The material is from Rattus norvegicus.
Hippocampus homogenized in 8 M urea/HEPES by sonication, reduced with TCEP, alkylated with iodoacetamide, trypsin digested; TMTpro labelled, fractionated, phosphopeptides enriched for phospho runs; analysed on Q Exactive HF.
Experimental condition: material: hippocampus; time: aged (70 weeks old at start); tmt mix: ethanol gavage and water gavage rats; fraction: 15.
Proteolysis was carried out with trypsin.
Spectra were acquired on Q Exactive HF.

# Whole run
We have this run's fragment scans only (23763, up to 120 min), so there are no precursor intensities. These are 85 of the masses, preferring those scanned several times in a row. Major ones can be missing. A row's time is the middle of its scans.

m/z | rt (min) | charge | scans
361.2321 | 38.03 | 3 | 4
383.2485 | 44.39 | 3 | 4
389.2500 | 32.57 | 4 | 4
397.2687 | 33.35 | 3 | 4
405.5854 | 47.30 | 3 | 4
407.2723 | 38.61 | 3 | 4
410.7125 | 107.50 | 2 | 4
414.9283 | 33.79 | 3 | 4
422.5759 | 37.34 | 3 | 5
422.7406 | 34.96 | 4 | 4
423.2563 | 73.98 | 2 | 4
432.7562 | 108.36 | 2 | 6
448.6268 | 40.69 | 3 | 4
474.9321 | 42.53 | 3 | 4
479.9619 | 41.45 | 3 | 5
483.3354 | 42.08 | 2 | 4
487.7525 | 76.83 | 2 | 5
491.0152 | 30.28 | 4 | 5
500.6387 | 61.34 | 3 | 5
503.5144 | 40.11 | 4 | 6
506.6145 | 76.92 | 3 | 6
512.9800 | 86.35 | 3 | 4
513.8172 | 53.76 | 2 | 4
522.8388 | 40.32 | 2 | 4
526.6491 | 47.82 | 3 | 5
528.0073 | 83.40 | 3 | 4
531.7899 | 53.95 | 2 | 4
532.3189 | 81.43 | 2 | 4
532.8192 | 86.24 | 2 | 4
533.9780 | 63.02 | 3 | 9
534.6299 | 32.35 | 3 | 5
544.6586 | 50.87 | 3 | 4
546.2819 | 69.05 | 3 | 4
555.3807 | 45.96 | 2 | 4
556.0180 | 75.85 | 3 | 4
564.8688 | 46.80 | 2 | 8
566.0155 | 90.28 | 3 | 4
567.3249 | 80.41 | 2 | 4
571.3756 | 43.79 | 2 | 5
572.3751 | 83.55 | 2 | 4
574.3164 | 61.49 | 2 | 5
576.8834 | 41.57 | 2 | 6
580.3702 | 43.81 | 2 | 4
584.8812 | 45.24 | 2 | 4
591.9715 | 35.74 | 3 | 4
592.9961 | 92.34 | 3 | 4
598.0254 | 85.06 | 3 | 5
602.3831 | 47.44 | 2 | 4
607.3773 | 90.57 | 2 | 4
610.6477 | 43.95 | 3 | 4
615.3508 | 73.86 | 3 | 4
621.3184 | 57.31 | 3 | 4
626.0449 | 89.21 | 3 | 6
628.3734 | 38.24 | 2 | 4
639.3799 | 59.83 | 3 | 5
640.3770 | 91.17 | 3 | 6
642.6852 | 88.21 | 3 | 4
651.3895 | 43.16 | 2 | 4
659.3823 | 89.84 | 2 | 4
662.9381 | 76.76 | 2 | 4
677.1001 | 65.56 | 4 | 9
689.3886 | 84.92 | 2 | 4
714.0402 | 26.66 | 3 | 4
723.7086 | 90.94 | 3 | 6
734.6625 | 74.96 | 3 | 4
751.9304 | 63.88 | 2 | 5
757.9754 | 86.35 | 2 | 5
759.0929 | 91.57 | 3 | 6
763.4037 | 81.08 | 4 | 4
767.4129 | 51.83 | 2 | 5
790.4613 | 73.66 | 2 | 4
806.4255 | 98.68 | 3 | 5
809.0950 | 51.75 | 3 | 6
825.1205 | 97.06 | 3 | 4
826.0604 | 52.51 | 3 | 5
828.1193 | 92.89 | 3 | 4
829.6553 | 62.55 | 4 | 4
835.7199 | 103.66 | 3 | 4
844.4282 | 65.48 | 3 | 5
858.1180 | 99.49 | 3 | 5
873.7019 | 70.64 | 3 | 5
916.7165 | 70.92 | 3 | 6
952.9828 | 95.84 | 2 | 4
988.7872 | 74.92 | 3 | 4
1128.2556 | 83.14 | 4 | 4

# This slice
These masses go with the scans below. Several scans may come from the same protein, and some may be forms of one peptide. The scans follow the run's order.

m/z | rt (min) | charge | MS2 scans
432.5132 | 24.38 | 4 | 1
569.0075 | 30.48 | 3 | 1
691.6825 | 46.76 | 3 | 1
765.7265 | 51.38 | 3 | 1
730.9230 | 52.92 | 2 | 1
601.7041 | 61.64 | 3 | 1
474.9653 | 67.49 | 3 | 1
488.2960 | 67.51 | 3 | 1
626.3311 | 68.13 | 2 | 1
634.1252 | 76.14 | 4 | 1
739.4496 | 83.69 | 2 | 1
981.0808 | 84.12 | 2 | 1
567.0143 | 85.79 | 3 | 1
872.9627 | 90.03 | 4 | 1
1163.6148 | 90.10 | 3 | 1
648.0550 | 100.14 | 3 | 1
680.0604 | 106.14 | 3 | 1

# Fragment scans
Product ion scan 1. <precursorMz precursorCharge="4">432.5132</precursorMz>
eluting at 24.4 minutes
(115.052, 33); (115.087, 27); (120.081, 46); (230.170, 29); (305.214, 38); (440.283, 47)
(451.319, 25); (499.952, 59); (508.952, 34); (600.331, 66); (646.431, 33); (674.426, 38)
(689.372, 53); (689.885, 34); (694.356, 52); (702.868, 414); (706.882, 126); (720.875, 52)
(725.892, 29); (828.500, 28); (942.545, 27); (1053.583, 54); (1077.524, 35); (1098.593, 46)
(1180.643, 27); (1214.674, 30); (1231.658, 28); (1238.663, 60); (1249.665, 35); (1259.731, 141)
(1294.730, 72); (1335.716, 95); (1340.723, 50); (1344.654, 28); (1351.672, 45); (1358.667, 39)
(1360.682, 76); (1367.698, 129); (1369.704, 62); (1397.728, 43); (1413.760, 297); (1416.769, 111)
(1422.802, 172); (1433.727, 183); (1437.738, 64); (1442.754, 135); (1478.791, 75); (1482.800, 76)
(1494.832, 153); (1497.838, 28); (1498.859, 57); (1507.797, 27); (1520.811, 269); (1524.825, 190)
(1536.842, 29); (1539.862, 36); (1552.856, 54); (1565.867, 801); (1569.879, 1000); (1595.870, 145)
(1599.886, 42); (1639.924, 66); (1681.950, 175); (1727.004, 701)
Top hit: no reliable match

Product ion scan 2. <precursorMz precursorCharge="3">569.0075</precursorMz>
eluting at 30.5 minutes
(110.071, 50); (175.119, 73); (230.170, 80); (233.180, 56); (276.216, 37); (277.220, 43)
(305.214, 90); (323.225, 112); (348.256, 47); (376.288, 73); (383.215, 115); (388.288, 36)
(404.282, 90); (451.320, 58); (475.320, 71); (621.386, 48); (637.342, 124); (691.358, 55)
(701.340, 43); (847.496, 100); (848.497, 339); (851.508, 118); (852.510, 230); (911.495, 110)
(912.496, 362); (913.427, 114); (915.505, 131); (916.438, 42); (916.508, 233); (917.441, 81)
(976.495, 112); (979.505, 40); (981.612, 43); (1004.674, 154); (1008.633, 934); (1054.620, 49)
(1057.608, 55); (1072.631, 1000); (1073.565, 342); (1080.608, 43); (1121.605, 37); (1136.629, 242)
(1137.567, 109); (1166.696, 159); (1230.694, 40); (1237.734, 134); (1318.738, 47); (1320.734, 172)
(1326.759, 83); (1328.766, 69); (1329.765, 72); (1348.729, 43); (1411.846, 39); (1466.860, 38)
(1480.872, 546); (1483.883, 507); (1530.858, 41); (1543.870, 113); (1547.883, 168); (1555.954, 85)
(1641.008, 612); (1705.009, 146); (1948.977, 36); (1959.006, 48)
Top hit: [+304.2071]-VAPK[+304.2071]PPQM[+15.9949]GR
Confidence: high, 90%
Matched peaks:
| m/z | ion |
|---|---|
| 1166.696 | y8-CH4SO |
| 1004.674 | b4 |
| 1705.009 | precursor |
| 1237.734 | y9-CH4SO |
| 637.342 | y6-CH4SO |
| 404.282 | b1 |
| 305.214 | intact tag |
| 376.288 | a1 |
| 175.119 | y1 |
| 475.320 | b2 |
| 701.340 | y6 |
| 1230.694 | y8 |

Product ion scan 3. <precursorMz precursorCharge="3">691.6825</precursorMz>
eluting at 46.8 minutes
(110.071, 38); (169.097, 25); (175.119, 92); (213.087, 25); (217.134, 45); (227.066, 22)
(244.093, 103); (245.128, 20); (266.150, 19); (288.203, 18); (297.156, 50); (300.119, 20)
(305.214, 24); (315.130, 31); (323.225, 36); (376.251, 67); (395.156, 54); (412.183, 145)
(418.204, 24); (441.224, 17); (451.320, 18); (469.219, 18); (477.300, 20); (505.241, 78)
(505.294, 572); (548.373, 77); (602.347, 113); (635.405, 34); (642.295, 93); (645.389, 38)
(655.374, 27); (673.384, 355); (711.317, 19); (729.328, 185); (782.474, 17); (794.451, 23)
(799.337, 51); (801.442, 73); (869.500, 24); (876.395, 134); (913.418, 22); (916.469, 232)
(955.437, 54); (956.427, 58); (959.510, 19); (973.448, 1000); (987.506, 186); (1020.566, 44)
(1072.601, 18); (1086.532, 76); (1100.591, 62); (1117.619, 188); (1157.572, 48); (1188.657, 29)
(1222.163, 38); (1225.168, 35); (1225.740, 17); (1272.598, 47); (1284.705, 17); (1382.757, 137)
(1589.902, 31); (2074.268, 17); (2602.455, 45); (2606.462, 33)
Top hit: [+304.2071]-AEPAQN[+0.9840]ALPFSHSAGDR
Confidence: very high, 99%
Matched peaks:
| m/z | ion |
|---|---|
| 973.448 | y9 |
| 505.294 | b2 |
| 673.384 | b4 |
| 916.469 | b6 |
| 987.506 | b7 |
| 729.328 | y7 |
| 412.183 | internal-PAQN[+0.9840] |
| 876.395 | y8 |
| 602.347 | b3 |
| 244.093 | internal-QN[+0.9840] |
| 642.295 | y6 |
| 175.119 | y1 |
| 505.241 | y5 |
| 1086.532 | y10 |
| 801.442 | b5 |
| 376.251 | b1 |
| 1100.591 | b8 |
| 956.427 | y9-NH3 |
| 955.437 | y9-H2O |
| 297.156 | internal-PAQ |
| 1157.572 | y11 |
| 1272.598 | y12 |
| 217.134 | internal-PF-CO |
| 645.389 | a4 |
| 110.071 | imm H |
| 315.130 | internal-AQN[+0.9840] |
| 655.374 | b4-H2O |
| 169.097 | internal-PA |
| 418.204 | y4 |
| 305.214 | intact tag |
| 245.128 | internal-PF |
| 477.300 | a2 |
| 711.317 | y7-H2O |
| 959.510 | a7 |
| 1072.601 | a8 |
| 469.219 | internal-PFSH |

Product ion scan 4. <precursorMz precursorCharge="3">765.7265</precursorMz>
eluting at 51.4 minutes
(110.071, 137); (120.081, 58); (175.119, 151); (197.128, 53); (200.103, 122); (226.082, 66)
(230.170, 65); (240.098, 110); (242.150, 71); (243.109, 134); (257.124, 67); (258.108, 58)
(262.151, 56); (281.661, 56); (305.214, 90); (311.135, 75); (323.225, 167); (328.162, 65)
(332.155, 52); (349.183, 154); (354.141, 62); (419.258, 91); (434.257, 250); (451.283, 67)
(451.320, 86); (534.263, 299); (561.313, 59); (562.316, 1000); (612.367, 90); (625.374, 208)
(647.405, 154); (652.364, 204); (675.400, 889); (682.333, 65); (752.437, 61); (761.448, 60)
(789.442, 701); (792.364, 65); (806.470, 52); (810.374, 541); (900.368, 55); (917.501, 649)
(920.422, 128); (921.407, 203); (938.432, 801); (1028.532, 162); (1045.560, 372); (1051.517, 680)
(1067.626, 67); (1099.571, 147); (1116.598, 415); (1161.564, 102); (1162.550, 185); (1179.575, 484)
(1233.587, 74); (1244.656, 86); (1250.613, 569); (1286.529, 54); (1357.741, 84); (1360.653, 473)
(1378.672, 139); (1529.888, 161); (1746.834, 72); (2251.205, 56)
Top hit: [+304.2071]-EQINQQAQLQEFGQSSR
Confidence: very high, 99%
Matched peaks:
| m/z | ion |
|---|---|
| 562.316 | b2 |
| 675.400 | b3 |
| 938.432 | y8 |
| 789.442 | b4 |
| 1051.517 | y9 |
| 917.501 | b5 |
| 1250.613 | y11 |
| 810.374 | y7 |
| 1179.575 | y10 |
| 1360.653 | y12-H2O |
| 1116.598 | b7 |
| 1045.560 | b6 |
| 534.263 | y5 |
| 434.257 | b1 |
| 921.407 | y8-NH3 |
| 1162.550 | y10-NH3 |
| 1028.532 | b6-NH3 |
| 349.183 | y3 |
| 647.405 | a3 |
| 175.119 | y1 |
| 1099.571 | b7-NH3 |
| 1378.672 | y12 |
| 243.109 | internal-NQ |
| 920.422 | y8-H2O |
| 200.103 | internal-QA |
| 240.098 | internal-QE-H2O |
| 1161.564 | y10-H2O |
| 305.214 | intact tag |
| 1244.656 | b8 |
| 1357.741 | b9 |
| 1233.587 | y11-NH3 |
| 242.150 | internal-QI |
| 257.124 | internal-QQ |
| 328.162 | internal-QQA |
| 792.364 | y7-H2O |
| 761.448 | a4 |
| 120.081 | imm F |
| 258.108 | internal-QE |
| 262.151 | y2 |
| 332.155 | y3-NH3 |

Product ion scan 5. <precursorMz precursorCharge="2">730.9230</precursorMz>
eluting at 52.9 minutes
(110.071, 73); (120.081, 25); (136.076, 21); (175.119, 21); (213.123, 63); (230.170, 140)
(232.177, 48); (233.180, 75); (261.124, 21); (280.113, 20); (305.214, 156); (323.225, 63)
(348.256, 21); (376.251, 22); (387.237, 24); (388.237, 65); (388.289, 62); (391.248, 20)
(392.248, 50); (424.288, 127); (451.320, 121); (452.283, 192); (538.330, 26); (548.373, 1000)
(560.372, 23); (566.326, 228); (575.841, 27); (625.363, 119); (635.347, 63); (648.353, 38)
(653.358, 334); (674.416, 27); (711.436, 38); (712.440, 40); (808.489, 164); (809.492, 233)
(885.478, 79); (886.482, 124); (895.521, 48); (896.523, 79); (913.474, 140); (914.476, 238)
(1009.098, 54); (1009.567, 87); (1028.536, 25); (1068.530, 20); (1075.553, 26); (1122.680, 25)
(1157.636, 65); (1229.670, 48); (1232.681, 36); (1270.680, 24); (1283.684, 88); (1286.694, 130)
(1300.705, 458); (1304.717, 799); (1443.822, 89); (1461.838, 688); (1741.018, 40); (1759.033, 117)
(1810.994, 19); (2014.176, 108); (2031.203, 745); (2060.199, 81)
Top hit: [+304.2071]-FNSPYPK[+304.2071]
Confidence: very high, 99%
Matched peaks:
| m/z | ion |
|---|---|
| 548.373 | y2 |
| 653.358 | b3 |
| 566.326 | b2 |
| 452.283 | b1 |
| 808.489 | y4 |
| 305.214 | intact tag |
| 913.474 | b5 |
| 424.288 | a1 |
| 451.320 | y1 |
| 625.363 | a3 |
| 1009.567 | y6 |
| 885.478 | a5 |
| 635.347 | b3-H2O |
| 895.521 | y5 |
| 711.436 | y3 |
| 538.330 | a2 |
| 120.081 | imm F |
| 136.076 | imm Y |

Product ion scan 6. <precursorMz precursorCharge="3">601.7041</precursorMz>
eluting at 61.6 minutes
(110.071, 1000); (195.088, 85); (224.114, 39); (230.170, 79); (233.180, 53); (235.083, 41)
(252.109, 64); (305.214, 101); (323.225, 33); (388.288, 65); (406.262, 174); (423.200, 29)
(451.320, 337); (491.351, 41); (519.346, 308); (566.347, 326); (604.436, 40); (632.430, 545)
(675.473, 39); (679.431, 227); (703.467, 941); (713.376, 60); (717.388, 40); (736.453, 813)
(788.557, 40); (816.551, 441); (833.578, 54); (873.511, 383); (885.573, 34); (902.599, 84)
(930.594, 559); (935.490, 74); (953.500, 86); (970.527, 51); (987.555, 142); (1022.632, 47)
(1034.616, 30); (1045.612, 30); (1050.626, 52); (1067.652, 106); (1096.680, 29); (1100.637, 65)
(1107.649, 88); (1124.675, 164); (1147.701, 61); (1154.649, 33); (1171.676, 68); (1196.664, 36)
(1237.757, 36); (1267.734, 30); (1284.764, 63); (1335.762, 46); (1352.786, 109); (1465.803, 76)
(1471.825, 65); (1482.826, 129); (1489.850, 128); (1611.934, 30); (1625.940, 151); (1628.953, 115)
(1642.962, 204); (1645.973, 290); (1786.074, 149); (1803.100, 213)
Top hit: [+304.2071]-TILALNHGLDK[+304.2071]
Confidence: very high, 99%
Matched peaks:
| m/z | ion |
|---|---|
| 110.071 | imm H |
| 703.467 | b4 |
| 736.453 | y4 |
| 930.594 | b6 |
| 632.430 | b3 |
| 816.551 | b5 |
| 873.511 | y5 |
| 451.320 | y1 |
| 566.347 | y2 |
| 519.346 | b2 |
| 679.431 | y3 |
| 1803.100 | precursor |
| 406.262 | b1 |
| 1124.675 | b8 |
| 987.555 | y6 |
| 1352.786 | b10 |
| 1067.652 | b7 |
| 305.214 | intact tag |
| 1107.649 | b8-NH3 |
| 195.088 | internal-HG |
| 902.599 | a6 |
| 1171.676 | y8 |
| 1100.637 | y7 |
| 252.109 | internal-NH |
| 1284.764 | y9 |
| 1050.626 | b7-NH3 |
| 970.527 | y6-NH3 |
| 1335.762 | b10-NH3 |
| 491.351 | a2 |
| 788.557 | a5 |
| 604.436 | a3 |
| 675.473 | a4 |
| 224.114 | internal-NH-CO |
| 1237.757 | b9 |
| 1154.649 | y8-NH3 |
| 1267.734 | y9-NH3 |
| 423.200 | internal-HGLD |
| 1096.680 | a8 |

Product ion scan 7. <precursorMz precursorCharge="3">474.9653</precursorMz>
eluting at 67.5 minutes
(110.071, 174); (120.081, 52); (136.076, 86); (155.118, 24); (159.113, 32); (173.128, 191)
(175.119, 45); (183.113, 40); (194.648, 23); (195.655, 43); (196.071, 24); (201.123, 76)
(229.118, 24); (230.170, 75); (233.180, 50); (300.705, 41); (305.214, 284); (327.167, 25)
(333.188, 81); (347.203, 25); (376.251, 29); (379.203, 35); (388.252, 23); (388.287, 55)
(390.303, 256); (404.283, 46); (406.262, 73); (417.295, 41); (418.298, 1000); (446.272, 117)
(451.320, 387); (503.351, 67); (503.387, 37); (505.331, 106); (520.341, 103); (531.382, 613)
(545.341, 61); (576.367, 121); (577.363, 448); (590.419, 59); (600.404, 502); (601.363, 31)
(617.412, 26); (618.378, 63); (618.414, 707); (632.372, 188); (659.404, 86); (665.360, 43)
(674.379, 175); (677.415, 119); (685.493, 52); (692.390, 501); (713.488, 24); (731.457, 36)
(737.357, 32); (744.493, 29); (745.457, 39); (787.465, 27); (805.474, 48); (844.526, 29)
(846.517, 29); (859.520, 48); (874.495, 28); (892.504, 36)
Top hit: [+304.2071]-IISLDGS[-18.0106]K[+304.2071]
Confidence: high, 90%
Matched peaks:
| m/z | ion |
|---|---|
| 418.298 | b1 |
| 618.414 | b3 |
| 531.382 | b2 |
| 600.404 | b3-H2O |
| 692.390 | y4 |
| 577.363 | y3 |
| 451.320 | y1 |
| 305.214 | intact tag |
| 390.303 | a1 |
| 173.128 | internal-IS-CO |
| 674.379 | y4-H2O |
| 520.341 | y2 |
| 201.123 | internal-IS |
| 590.419 | a3 |
| 805.474 | y5 |
| 183.113 | internal-IS-H2O |
| 503.387 | a2 |
| 892.504 | y6 |
| 846.517 | b5 |
| 874.495 | y6-H2O |
| 787.465 | y5-H2O |
| 229.118 | internal-LD |
| 713.488 | b4-H2O |

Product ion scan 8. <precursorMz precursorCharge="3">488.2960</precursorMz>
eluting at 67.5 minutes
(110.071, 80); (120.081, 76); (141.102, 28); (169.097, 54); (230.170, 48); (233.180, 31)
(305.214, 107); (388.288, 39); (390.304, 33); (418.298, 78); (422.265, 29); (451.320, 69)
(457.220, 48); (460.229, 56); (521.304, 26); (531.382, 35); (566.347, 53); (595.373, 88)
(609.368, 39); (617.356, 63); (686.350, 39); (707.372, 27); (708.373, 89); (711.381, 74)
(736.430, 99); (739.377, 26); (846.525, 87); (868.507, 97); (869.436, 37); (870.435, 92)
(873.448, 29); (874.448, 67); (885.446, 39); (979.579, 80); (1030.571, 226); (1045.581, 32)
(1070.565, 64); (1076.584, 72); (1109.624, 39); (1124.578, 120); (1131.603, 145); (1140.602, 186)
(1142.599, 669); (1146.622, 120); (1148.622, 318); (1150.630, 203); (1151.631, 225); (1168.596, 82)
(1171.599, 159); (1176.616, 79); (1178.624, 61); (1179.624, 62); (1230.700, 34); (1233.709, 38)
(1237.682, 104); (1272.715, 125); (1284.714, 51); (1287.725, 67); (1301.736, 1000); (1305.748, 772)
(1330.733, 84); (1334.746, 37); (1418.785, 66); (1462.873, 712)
Top hit: [+304.2071]-IISLDGSK[+304.2071] and a sodium ion in place of a proton (+21.982 Da), position not fixed by the fragments
Confidence: very low, 30%
Matched peaks:
| m/z | ion |
|---|---|
| 1462.873 | precursor |
| 305.214 | intact tag |
| 868.507 | b5 |
| 595.373 | y3 |
| 418.298 | b1 |
| 451.320 | y1 |
| 531.382 | b2 |
| 390.304 | a1 |
| 1045.581 | y7 |

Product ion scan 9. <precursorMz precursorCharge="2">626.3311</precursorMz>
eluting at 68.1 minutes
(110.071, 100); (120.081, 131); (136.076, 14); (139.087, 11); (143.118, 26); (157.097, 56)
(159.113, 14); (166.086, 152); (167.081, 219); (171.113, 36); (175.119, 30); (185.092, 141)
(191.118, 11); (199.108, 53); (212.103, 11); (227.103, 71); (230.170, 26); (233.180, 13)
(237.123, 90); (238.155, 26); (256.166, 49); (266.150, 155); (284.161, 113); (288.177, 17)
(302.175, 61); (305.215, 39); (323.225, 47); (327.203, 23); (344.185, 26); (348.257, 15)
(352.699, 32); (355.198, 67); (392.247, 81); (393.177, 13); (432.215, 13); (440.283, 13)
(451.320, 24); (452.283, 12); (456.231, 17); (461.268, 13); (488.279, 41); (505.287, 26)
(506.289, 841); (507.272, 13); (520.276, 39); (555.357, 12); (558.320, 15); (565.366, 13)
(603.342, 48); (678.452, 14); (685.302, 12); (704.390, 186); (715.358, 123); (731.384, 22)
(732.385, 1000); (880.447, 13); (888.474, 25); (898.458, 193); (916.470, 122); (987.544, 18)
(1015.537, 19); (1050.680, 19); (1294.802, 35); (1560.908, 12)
Top hit: [+304.2071]-SNPEPSVAF
Confidence: very high, 99%
Matched peaks:
| m/z | ion |
|---|---|
| 732.385 | b4 |
| 506.289 | b2 |
| 167.081 | internal-PS-H2O |
| 898.458 | b6-H2O |
| 704.390 | a4 |
| 266.150 | internal-PSV-H2O |
| 166.086 | y1 |
| 185.092 | internal-PS |
| 120.081 | imm F |
| 715.358 | b4-NH3 |
| 916.470 | b6 |
| 284.161 | internal-PSV |
| 237.123 | y2 |
| 392.247 | b1 |
| 227.103 | internal-PE |
| 355.198 | internal-PSVA |
| 157.097 | internal-PS-CO |
| 199.108 | internal-PE-CO |
| 603.342 | b3 |
| 488.279 | b2-H2O |
| 520.276 | y5 |
| 305.215 | intact tag |
| 171.113 | internal-VA |
| 143.118 | internal-VA-CO |
| 888.474 | a6 |
| 1015.537 | b7 |
| 987.544 | a7 |
| 212.103 | internal-NP |

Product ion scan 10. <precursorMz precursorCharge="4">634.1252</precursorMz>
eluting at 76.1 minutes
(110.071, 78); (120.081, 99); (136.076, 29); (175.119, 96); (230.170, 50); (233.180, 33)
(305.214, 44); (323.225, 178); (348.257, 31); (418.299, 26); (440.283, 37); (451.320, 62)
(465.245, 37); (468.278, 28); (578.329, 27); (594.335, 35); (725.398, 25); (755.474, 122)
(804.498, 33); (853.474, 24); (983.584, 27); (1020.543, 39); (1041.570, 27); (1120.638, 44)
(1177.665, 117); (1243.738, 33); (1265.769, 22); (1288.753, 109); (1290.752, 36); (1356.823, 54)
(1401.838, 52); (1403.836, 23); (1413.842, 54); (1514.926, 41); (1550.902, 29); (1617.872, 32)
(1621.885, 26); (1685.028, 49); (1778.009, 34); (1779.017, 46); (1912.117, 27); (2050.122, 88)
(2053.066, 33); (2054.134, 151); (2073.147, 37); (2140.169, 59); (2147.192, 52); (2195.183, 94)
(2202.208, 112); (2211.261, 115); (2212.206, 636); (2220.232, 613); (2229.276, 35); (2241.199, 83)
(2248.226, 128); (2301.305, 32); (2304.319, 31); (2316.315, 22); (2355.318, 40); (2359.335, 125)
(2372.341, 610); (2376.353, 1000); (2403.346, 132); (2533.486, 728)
Top hit: not identified

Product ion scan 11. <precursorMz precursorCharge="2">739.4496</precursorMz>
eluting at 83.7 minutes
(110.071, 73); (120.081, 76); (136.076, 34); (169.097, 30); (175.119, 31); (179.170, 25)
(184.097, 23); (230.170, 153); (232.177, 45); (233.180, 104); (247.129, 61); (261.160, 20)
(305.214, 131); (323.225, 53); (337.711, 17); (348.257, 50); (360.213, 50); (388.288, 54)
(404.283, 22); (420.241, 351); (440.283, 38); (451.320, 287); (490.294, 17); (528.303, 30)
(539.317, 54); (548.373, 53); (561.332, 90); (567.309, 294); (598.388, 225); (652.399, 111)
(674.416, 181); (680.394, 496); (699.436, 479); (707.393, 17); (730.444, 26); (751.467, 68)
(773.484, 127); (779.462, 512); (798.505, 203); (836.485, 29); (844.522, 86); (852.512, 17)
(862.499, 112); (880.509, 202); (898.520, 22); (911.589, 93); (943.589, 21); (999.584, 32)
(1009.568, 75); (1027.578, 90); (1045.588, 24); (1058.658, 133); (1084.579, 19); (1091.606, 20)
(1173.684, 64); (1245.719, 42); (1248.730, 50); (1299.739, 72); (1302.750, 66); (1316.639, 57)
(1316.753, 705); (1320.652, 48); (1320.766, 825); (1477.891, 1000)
Top hit: [+304.2071]-DFLVTFK[+304.2071]
Confidence: very high, 99%
Matched peaks:
| m/z | ion |
|---|---|
| 1477.891 | precursor |
| 779.462 | b4 |
| 680.394 | b3 |
| 699.436 | y3 |
| 420.241 | b1 |
| 567.309 | b2 |
| 451.320 | y1 |
| 598.388 | y2 |
| 798.505 | y4 |
| 880.509 | b5 |
| 1058.658 | y6 |
| 305.214 | intact tag |
| 862.499 | b5-H2O |
| 652.399 | a3 |
| 911.589 | y5 |
| 1027.578 | b6 |
| 120.081 | imm F |
| 1009.568 | b6-H2O |
| 751.467 | a4 |
| 539.317 | a2 |
| 999.584 | a6 |
| 730.444 | precursor-H2O^2+ |
| 261.160 | internal-FL |
| 852.512 | a5 |

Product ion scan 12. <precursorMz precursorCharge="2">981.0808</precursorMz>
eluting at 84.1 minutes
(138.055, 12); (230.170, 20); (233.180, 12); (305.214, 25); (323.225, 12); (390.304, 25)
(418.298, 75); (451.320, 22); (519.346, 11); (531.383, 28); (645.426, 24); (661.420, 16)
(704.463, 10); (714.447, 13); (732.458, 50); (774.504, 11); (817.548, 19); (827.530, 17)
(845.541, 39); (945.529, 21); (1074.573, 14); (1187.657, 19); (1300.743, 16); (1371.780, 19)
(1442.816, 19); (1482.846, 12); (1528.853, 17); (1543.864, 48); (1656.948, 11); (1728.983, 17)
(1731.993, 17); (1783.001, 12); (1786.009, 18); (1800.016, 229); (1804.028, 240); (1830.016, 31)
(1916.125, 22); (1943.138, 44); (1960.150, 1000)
Top hit: [+304.2071]-LTAALLESTANVK[+304.2071] with a sodium ion in place of a proton (+21.982 Da); the site is not settled
Confidence: low, 40%
Matched peaks:
| m/z | ion |
|---|---|
| 418.298 | b1 |
| 1543.864 | y12 |
| 305.214 | intact tag |
| 390.304 | a1 |
| 451.320 | y1 |
| 1187.657 | y8 |
| 1442.816 | y11 |
| 1371.780 | y10 |
| 1300.743 | y9 |
| 661.420 | b4 |
| 1074.573 | y7 |
| 774.504 | b5 |
| 519.346 | b2 |

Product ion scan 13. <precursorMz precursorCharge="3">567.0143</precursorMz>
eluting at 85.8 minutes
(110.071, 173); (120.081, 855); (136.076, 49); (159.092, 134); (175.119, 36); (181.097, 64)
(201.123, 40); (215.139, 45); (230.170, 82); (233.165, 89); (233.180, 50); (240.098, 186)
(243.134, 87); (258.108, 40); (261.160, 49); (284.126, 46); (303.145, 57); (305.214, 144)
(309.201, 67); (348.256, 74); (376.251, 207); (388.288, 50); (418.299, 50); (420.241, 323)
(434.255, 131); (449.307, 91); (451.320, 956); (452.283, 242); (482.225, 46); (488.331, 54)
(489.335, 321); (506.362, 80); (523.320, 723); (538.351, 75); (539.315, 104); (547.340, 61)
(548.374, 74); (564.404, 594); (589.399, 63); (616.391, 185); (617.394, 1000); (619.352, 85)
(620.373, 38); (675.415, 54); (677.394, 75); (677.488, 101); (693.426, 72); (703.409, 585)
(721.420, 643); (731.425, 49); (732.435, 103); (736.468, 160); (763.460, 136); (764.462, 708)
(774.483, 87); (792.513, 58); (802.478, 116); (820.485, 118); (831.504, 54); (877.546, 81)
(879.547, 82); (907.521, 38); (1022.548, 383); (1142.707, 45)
Top hit: [+304.2071]-FAPTVSDLLK[+304.2071]
Confidence: very high, 99%
Matched peaks:
| m/z | ion |
|---|---|
| 451.320 | y1 |
| 120.081 | imm F |
| 523.320 | b2 |
| 721.420 | b4 |
| 564.404 | y2 |
| 703.409 | b4-H2O |
| 1022.548 | b7 |
| 452.283 | b1 |
| 305.214 | intact tag |
| 820.485 | b5 |
| 802.478 | b5-H2O |
| 677.488 | y3 |
| 879.547 | y5 |
| 693.426 | a4 |
| 792.513 | y4 |
| 201.123 | internal-TV |
| 907.521 | b6 |
| 620.373 | b3 |

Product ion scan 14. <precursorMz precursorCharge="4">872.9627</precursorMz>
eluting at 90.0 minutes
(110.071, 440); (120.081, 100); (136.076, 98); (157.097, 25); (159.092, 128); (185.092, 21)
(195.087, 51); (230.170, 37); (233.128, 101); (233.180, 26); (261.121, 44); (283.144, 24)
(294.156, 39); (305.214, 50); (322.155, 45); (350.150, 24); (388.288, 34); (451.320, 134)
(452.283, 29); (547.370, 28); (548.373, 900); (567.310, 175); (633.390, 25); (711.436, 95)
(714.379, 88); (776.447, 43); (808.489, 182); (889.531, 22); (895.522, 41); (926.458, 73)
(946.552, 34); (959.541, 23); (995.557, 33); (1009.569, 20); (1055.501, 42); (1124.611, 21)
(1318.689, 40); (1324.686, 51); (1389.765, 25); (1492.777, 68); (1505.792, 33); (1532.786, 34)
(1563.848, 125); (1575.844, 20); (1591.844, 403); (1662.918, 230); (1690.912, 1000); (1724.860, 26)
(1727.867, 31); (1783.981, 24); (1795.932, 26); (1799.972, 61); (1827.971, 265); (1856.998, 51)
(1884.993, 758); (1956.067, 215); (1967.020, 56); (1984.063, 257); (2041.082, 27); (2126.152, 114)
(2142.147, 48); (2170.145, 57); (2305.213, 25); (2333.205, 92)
Relative to scan 5, the neutral mass is about 2027.99 Da heavier. The peaks in common include scan 5's b1, y1, y2, y3, y4, y5 and y6.
Top hit: [+304.2071]-FDFPDELRPAVVHGVWYFNSPYPK[+304.2071]
Confidence: very high, 99%
Matched peaks:
| m/z | ion |
|---|---|
| 1690.912 | b12 |
| 548.373 | y2 |
| 1884.993 | b14 |
| 110.071 | imm H |
| 1591.844 | b11 |
| 1827.971 | b13 |
| 1984.063 | b15 |
| 1662.918 | a12 |
| 1956.067 | a15 |
| 808.489 | y4 |
| 567.310 | b2 |
| 451.320 | y1 |
| 159.092 | imm W |
| 1563.848 | a11 |
| 120.081 | imm F |
| 136.076 | imm Y |
| 711.436 | y3 |
| 2333.205 | b17 |
| 714.379 | b3 |
| 926.458 | b5 |
| 1492.777 | b10 |
| 1799.972 | a13 |
| 2170.145 | b16 |
| 1967.020 | b15-NH3 |
| 1856.998 | a14 |
| 195.087 | internal-HG |
| 1324.686 | b8 |
| 305.214 | intact tag |
| 2142.147 | a16 |
| 322.155 | internal-WY-CO |
| 1055.501 | b6 |
| 895.522 | y5 |
| 294.156 | internal-VHG |
| 452.283 | b1 |
| 2305.213 | a17 |
| 157.097 | internal-GV |
| 350.150 | internal-WY |
| 185.092 | internal-SP |
| 1009.569 | y6 |

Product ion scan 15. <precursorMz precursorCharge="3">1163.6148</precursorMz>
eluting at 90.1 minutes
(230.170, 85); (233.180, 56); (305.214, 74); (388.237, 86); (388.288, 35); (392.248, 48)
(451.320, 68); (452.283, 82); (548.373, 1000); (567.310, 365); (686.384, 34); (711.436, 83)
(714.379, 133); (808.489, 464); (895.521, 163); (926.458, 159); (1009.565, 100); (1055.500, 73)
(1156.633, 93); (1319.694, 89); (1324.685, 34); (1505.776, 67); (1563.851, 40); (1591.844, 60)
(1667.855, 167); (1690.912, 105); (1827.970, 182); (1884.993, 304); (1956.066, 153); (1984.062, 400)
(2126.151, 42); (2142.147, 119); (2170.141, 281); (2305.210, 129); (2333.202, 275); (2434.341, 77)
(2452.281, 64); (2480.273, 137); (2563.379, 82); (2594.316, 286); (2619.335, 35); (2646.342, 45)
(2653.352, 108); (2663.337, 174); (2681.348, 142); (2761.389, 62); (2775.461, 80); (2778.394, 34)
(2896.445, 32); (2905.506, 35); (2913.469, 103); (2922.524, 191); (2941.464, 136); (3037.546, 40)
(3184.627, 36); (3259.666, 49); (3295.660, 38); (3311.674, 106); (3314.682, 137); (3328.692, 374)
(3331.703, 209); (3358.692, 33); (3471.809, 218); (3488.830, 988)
The same neutral mass as scan 14, in a different charge state and at about the same time. The peaks in common include scan 14's b16, b17, y1, y2, y3, y4, y5 and y6.
Top hit: [+304.2071]-FDFPDELRPAVVHGVWYFNSPYPK[+304.2071]
Confidence: very high, 99%
Matched peaks:
| m/z | ion |
|---|---|
| 548.373 | y2 |
| 3488.830 | precursor |
| 808.489 | y4 |
| 1984.062 | b15 |
| 567.310 | b2 |
| 1884.993 | b14 |
| 2594.316 | b19 |
| 2170.141 | b16 |
| 2333.202 | b17 |
| 2922.524 | y22 |
| 1827.970 | b13 |
| 2663.337 | b20-H2O |
| 895.521 | y5 |
| 926.458 | b5 |
| 1956.066 | a15 |
| 2681.348 | b20 |
| 2480.273 | b18 |
| 2941.464 | b22 |
| 714.379 | b3 |
| 2305.210 | a17 |
| 2142.147 | a16 |
| 2653.352 | a20 |
| 1690.912 | b12 |
| 2913.469 | a22 |
| 1009.565 | y6 |
| 1156.633 | y7 |
| 1319.694 | y8 |
| 711.436 | y3 |
| 2563.379 | y19 |
| 452.283 | b1 |
| 2775.461 | y21 |
| 2434.341 | y18 |
| 305.214 | intact tag |
| 1055.500 | b6 |
| 451.320 | y1 |
| 1505.776 | y9 |
| 2452.281 | a18 |
| 2761.389 | b21-NH3 |
| 1591.844 | b11 |
| 1563.851 | a11 |
| 3037.546 | y23 |
| 2905.506 | y22-NH3 |
| 686.384 | a3 |
| 1324.685 | b8 |
| 2778.394 | b21 |

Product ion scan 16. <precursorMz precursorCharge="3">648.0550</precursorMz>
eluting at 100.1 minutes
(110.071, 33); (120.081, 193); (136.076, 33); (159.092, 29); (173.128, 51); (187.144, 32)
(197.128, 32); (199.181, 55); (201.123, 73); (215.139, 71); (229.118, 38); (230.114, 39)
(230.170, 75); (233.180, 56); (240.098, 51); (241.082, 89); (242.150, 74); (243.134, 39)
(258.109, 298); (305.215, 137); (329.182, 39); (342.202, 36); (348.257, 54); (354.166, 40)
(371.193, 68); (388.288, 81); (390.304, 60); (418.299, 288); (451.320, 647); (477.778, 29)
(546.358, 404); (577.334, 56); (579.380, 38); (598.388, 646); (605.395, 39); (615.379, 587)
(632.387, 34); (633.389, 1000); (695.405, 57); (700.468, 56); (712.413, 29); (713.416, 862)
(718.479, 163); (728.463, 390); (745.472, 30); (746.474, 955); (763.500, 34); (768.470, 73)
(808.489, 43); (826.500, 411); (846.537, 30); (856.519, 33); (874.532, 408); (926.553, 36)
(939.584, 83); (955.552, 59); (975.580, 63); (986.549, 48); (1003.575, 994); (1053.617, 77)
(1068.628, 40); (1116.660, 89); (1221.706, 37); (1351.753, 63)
Top hit: [+304.2071]-IQSLQELLDFK[+304.2071]
Confidence: very high, 99%
Matched peaks:
| m/z | ion |
|---|---|
| 633.389 | b3 |
| 1003.575 | b6 |
| 746.474 | b4 |
| 713.416 | y3 |
| 451.320 | y1 |
| 598.388 | y2 |
| 615.379 | b3-H2O |
| 826.500 | y4 |
| 874.532 | b5 |
| 546.358 | b2 |
| 728.463 | b4-H2O |
| 258.109 | internal-QE |
| 418.299 | b1 |
| 120.081 | imm F |
| 718.479 | a4 |
| 305.215 | intact tag |
| 1116.660 | b7 |
| 939.584 | y5 |
| 242.150 | internal-LQ |
| 201.123 | internal-SL |
| 215.139 | internal-EL-CO |
| 371.193 | internal-LQE |
| 975.580 | a6 |
| 390.304 | a1 |
| 695.405 | y3-H2O |
| 240.098 | internal-QE-H2O |
| 173.128 | internal-SL-CO |
| 986.549 | b6-NH3 |
| 808.489 | y4-H2O |
| 1068.628 | y6 |
| 605.395 | a3 |
| 243.134 | internal-EL |
| 230.114 | internal-QE-CO |
| 329.182 | internal-QSL |
| 229.118 | internal-LD |
| 342.202 | internal-LLD |
| 856.519 | b5-H2O |
| 846.537 | a5 |

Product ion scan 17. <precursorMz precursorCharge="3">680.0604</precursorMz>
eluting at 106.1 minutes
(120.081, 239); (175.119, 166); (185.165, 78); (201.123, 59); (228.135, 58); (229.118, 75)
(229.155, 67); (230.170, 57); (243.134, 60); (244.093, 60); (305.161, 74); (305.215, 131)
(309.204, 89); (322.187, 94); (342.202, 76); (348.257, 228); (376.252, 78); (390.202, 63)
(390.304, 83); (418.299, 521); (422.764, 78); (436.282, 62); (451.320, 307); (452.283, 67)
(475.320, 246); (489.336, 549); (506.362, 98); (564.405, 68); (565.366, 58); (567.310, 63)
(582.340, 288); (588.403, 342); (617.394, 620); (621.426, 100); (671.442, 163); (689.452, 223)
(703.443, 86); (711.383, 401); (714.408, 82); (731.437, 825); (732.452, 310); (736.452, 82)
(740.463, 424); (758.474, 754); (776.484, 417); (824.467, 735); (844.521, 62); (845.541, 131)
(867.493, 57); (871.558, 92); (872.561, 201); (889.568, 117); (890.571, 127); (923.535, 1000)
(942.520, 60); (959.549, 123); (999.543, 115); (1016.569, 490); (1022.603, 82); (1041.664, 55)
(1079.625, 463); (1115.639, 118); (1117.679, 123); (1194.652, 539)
Top hit: [+304.2071]-LAQNLDGVVIEFLFR
Confidence: very high, 99%
Matched peaks:
| m/z | ion |
|---|---|
| 923.535 | y7 |
| 731.437 | b4 |
| 824.467 | y6 |
| 617.394 | b3 |
| 489.336 | b2 |
| 1194.652 | y10 |
| 418.299 | b1 |
| 1016.569 | b7 |
| 1079.625 | y9 |
| 711.383 | y5 |
| 582.340 | y4 |
| 120.081 | imm F |
| 175.119 | y1 |
| 305.215 | intact tag |
| 959.549 | b6 |
| 1115.639 | b8 |
| 999.543 | b7-NH3 |
| 322.187 | y2 |
| 703.443 | a4 |
| 390.304 | a1 |
| 714.408 | b4-NH3 |
| 1022.603 | y8 |
| 342.202 | internal-VIE |
| 229.118 | internal-LD |
| 305.161 | y2-NH3 |
| 390.202 | internal-IEF |
| 844.521 | b5 |
| 942.520 | b6-NH3 |
| 243.134 | internal-IE |
| 201.123 | internal-LD-CO |
| 228.135 | internal-NL |

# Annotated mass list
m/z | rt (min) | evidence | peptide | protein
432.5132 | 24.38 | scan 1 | unlabelled | -
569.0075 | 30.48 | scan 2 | [+304.2071]-VAPK[+304.2071]PPQM[+15.9949]GR | Stim1
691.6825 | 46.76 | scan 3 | [+304.2071]-AEPAQN[+0.9840]ALPFSHSAGDR | Homer1
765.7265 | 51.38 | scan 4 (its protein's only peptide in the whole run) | [+304.2071]-EQINQQAQLQEFGQSSR | Usp34 (rests on one peptide)
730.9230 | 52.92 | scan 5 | [+304.2071]-FNSPYPK[+304.2071] | Mag
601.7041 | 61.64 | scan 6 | [+304.2071]-TILALNHGLDK[+304.2071] | Stim1
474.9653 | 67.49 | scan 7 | [+304.2071]-IISLDGS[-18.0106]K[+304.2071] | Homer1
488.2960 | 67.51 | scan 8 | [+304.2071]-IISLDGSK[+304.2071] with a sodium ion in place of a proton (+21.982 Da) (unlocalised) (only a guess) | Homer1, if the peptide is right
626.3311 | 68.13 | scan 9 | [+304.2071]-SNPEPSVAF | Mag
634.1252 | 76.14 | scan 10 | unlabelled | -
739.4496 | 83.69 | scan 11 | [+304.2071]-DFLVTFK[+304.2071] | Ptpre
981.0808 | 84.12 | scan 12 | [+304.2071]-LTAALLESTANVK[+304.2071], carrying a sodium ion in place of a proton (+21.982 Da) at an undetermined site (only a guess) | Homer1, if the peptide is right
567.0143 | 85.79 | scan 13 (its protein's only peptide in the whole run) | [+304.2071]-FAPTVSDLLK[+304.2071] | Tnfrsf17 (rests on one peptide)
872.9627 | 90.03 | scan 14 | [+304.2071]-FDFPDELRPAVVHGVWYFNSPYPK[+304.2071] | Mag
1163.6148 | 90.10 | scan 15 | [+304.2071]-FDFPDELRPAVVHGVWYFNSPYPK[+304.2071] | Mag
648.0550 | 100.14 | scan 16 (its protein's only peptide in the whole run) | [+304.2071]-IQSLQELLDFK[+304.2071] | Pdk1 (rests on one peptide)
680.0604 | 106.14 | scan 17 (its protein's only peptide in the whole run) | [+304.2071]-LAQNLDGVVIEFLFR | Efr3b (rests on one peptide)

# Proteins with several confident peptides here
- Scans 2 and 6: 2 peptides of Stromal interaction molecule 1 (Stim1, P84903). These scans cover residues 533-542 and 582-592 of its 685 residues.
- Scans 3 and 7: 2 peptides of Homer protein homolog 1 (Homer1, Q9Z214). These scans cover residues 47-54 and 164-180 of its 366 residues. Scans 8 and 12 may belong here too.
- Scans 5, 9, 14 and 15: 3 peptides of Myelin-associated glycoprotein (Mag, P07722). These scans cover residues 44-67 and 436-444 of its 626 residues.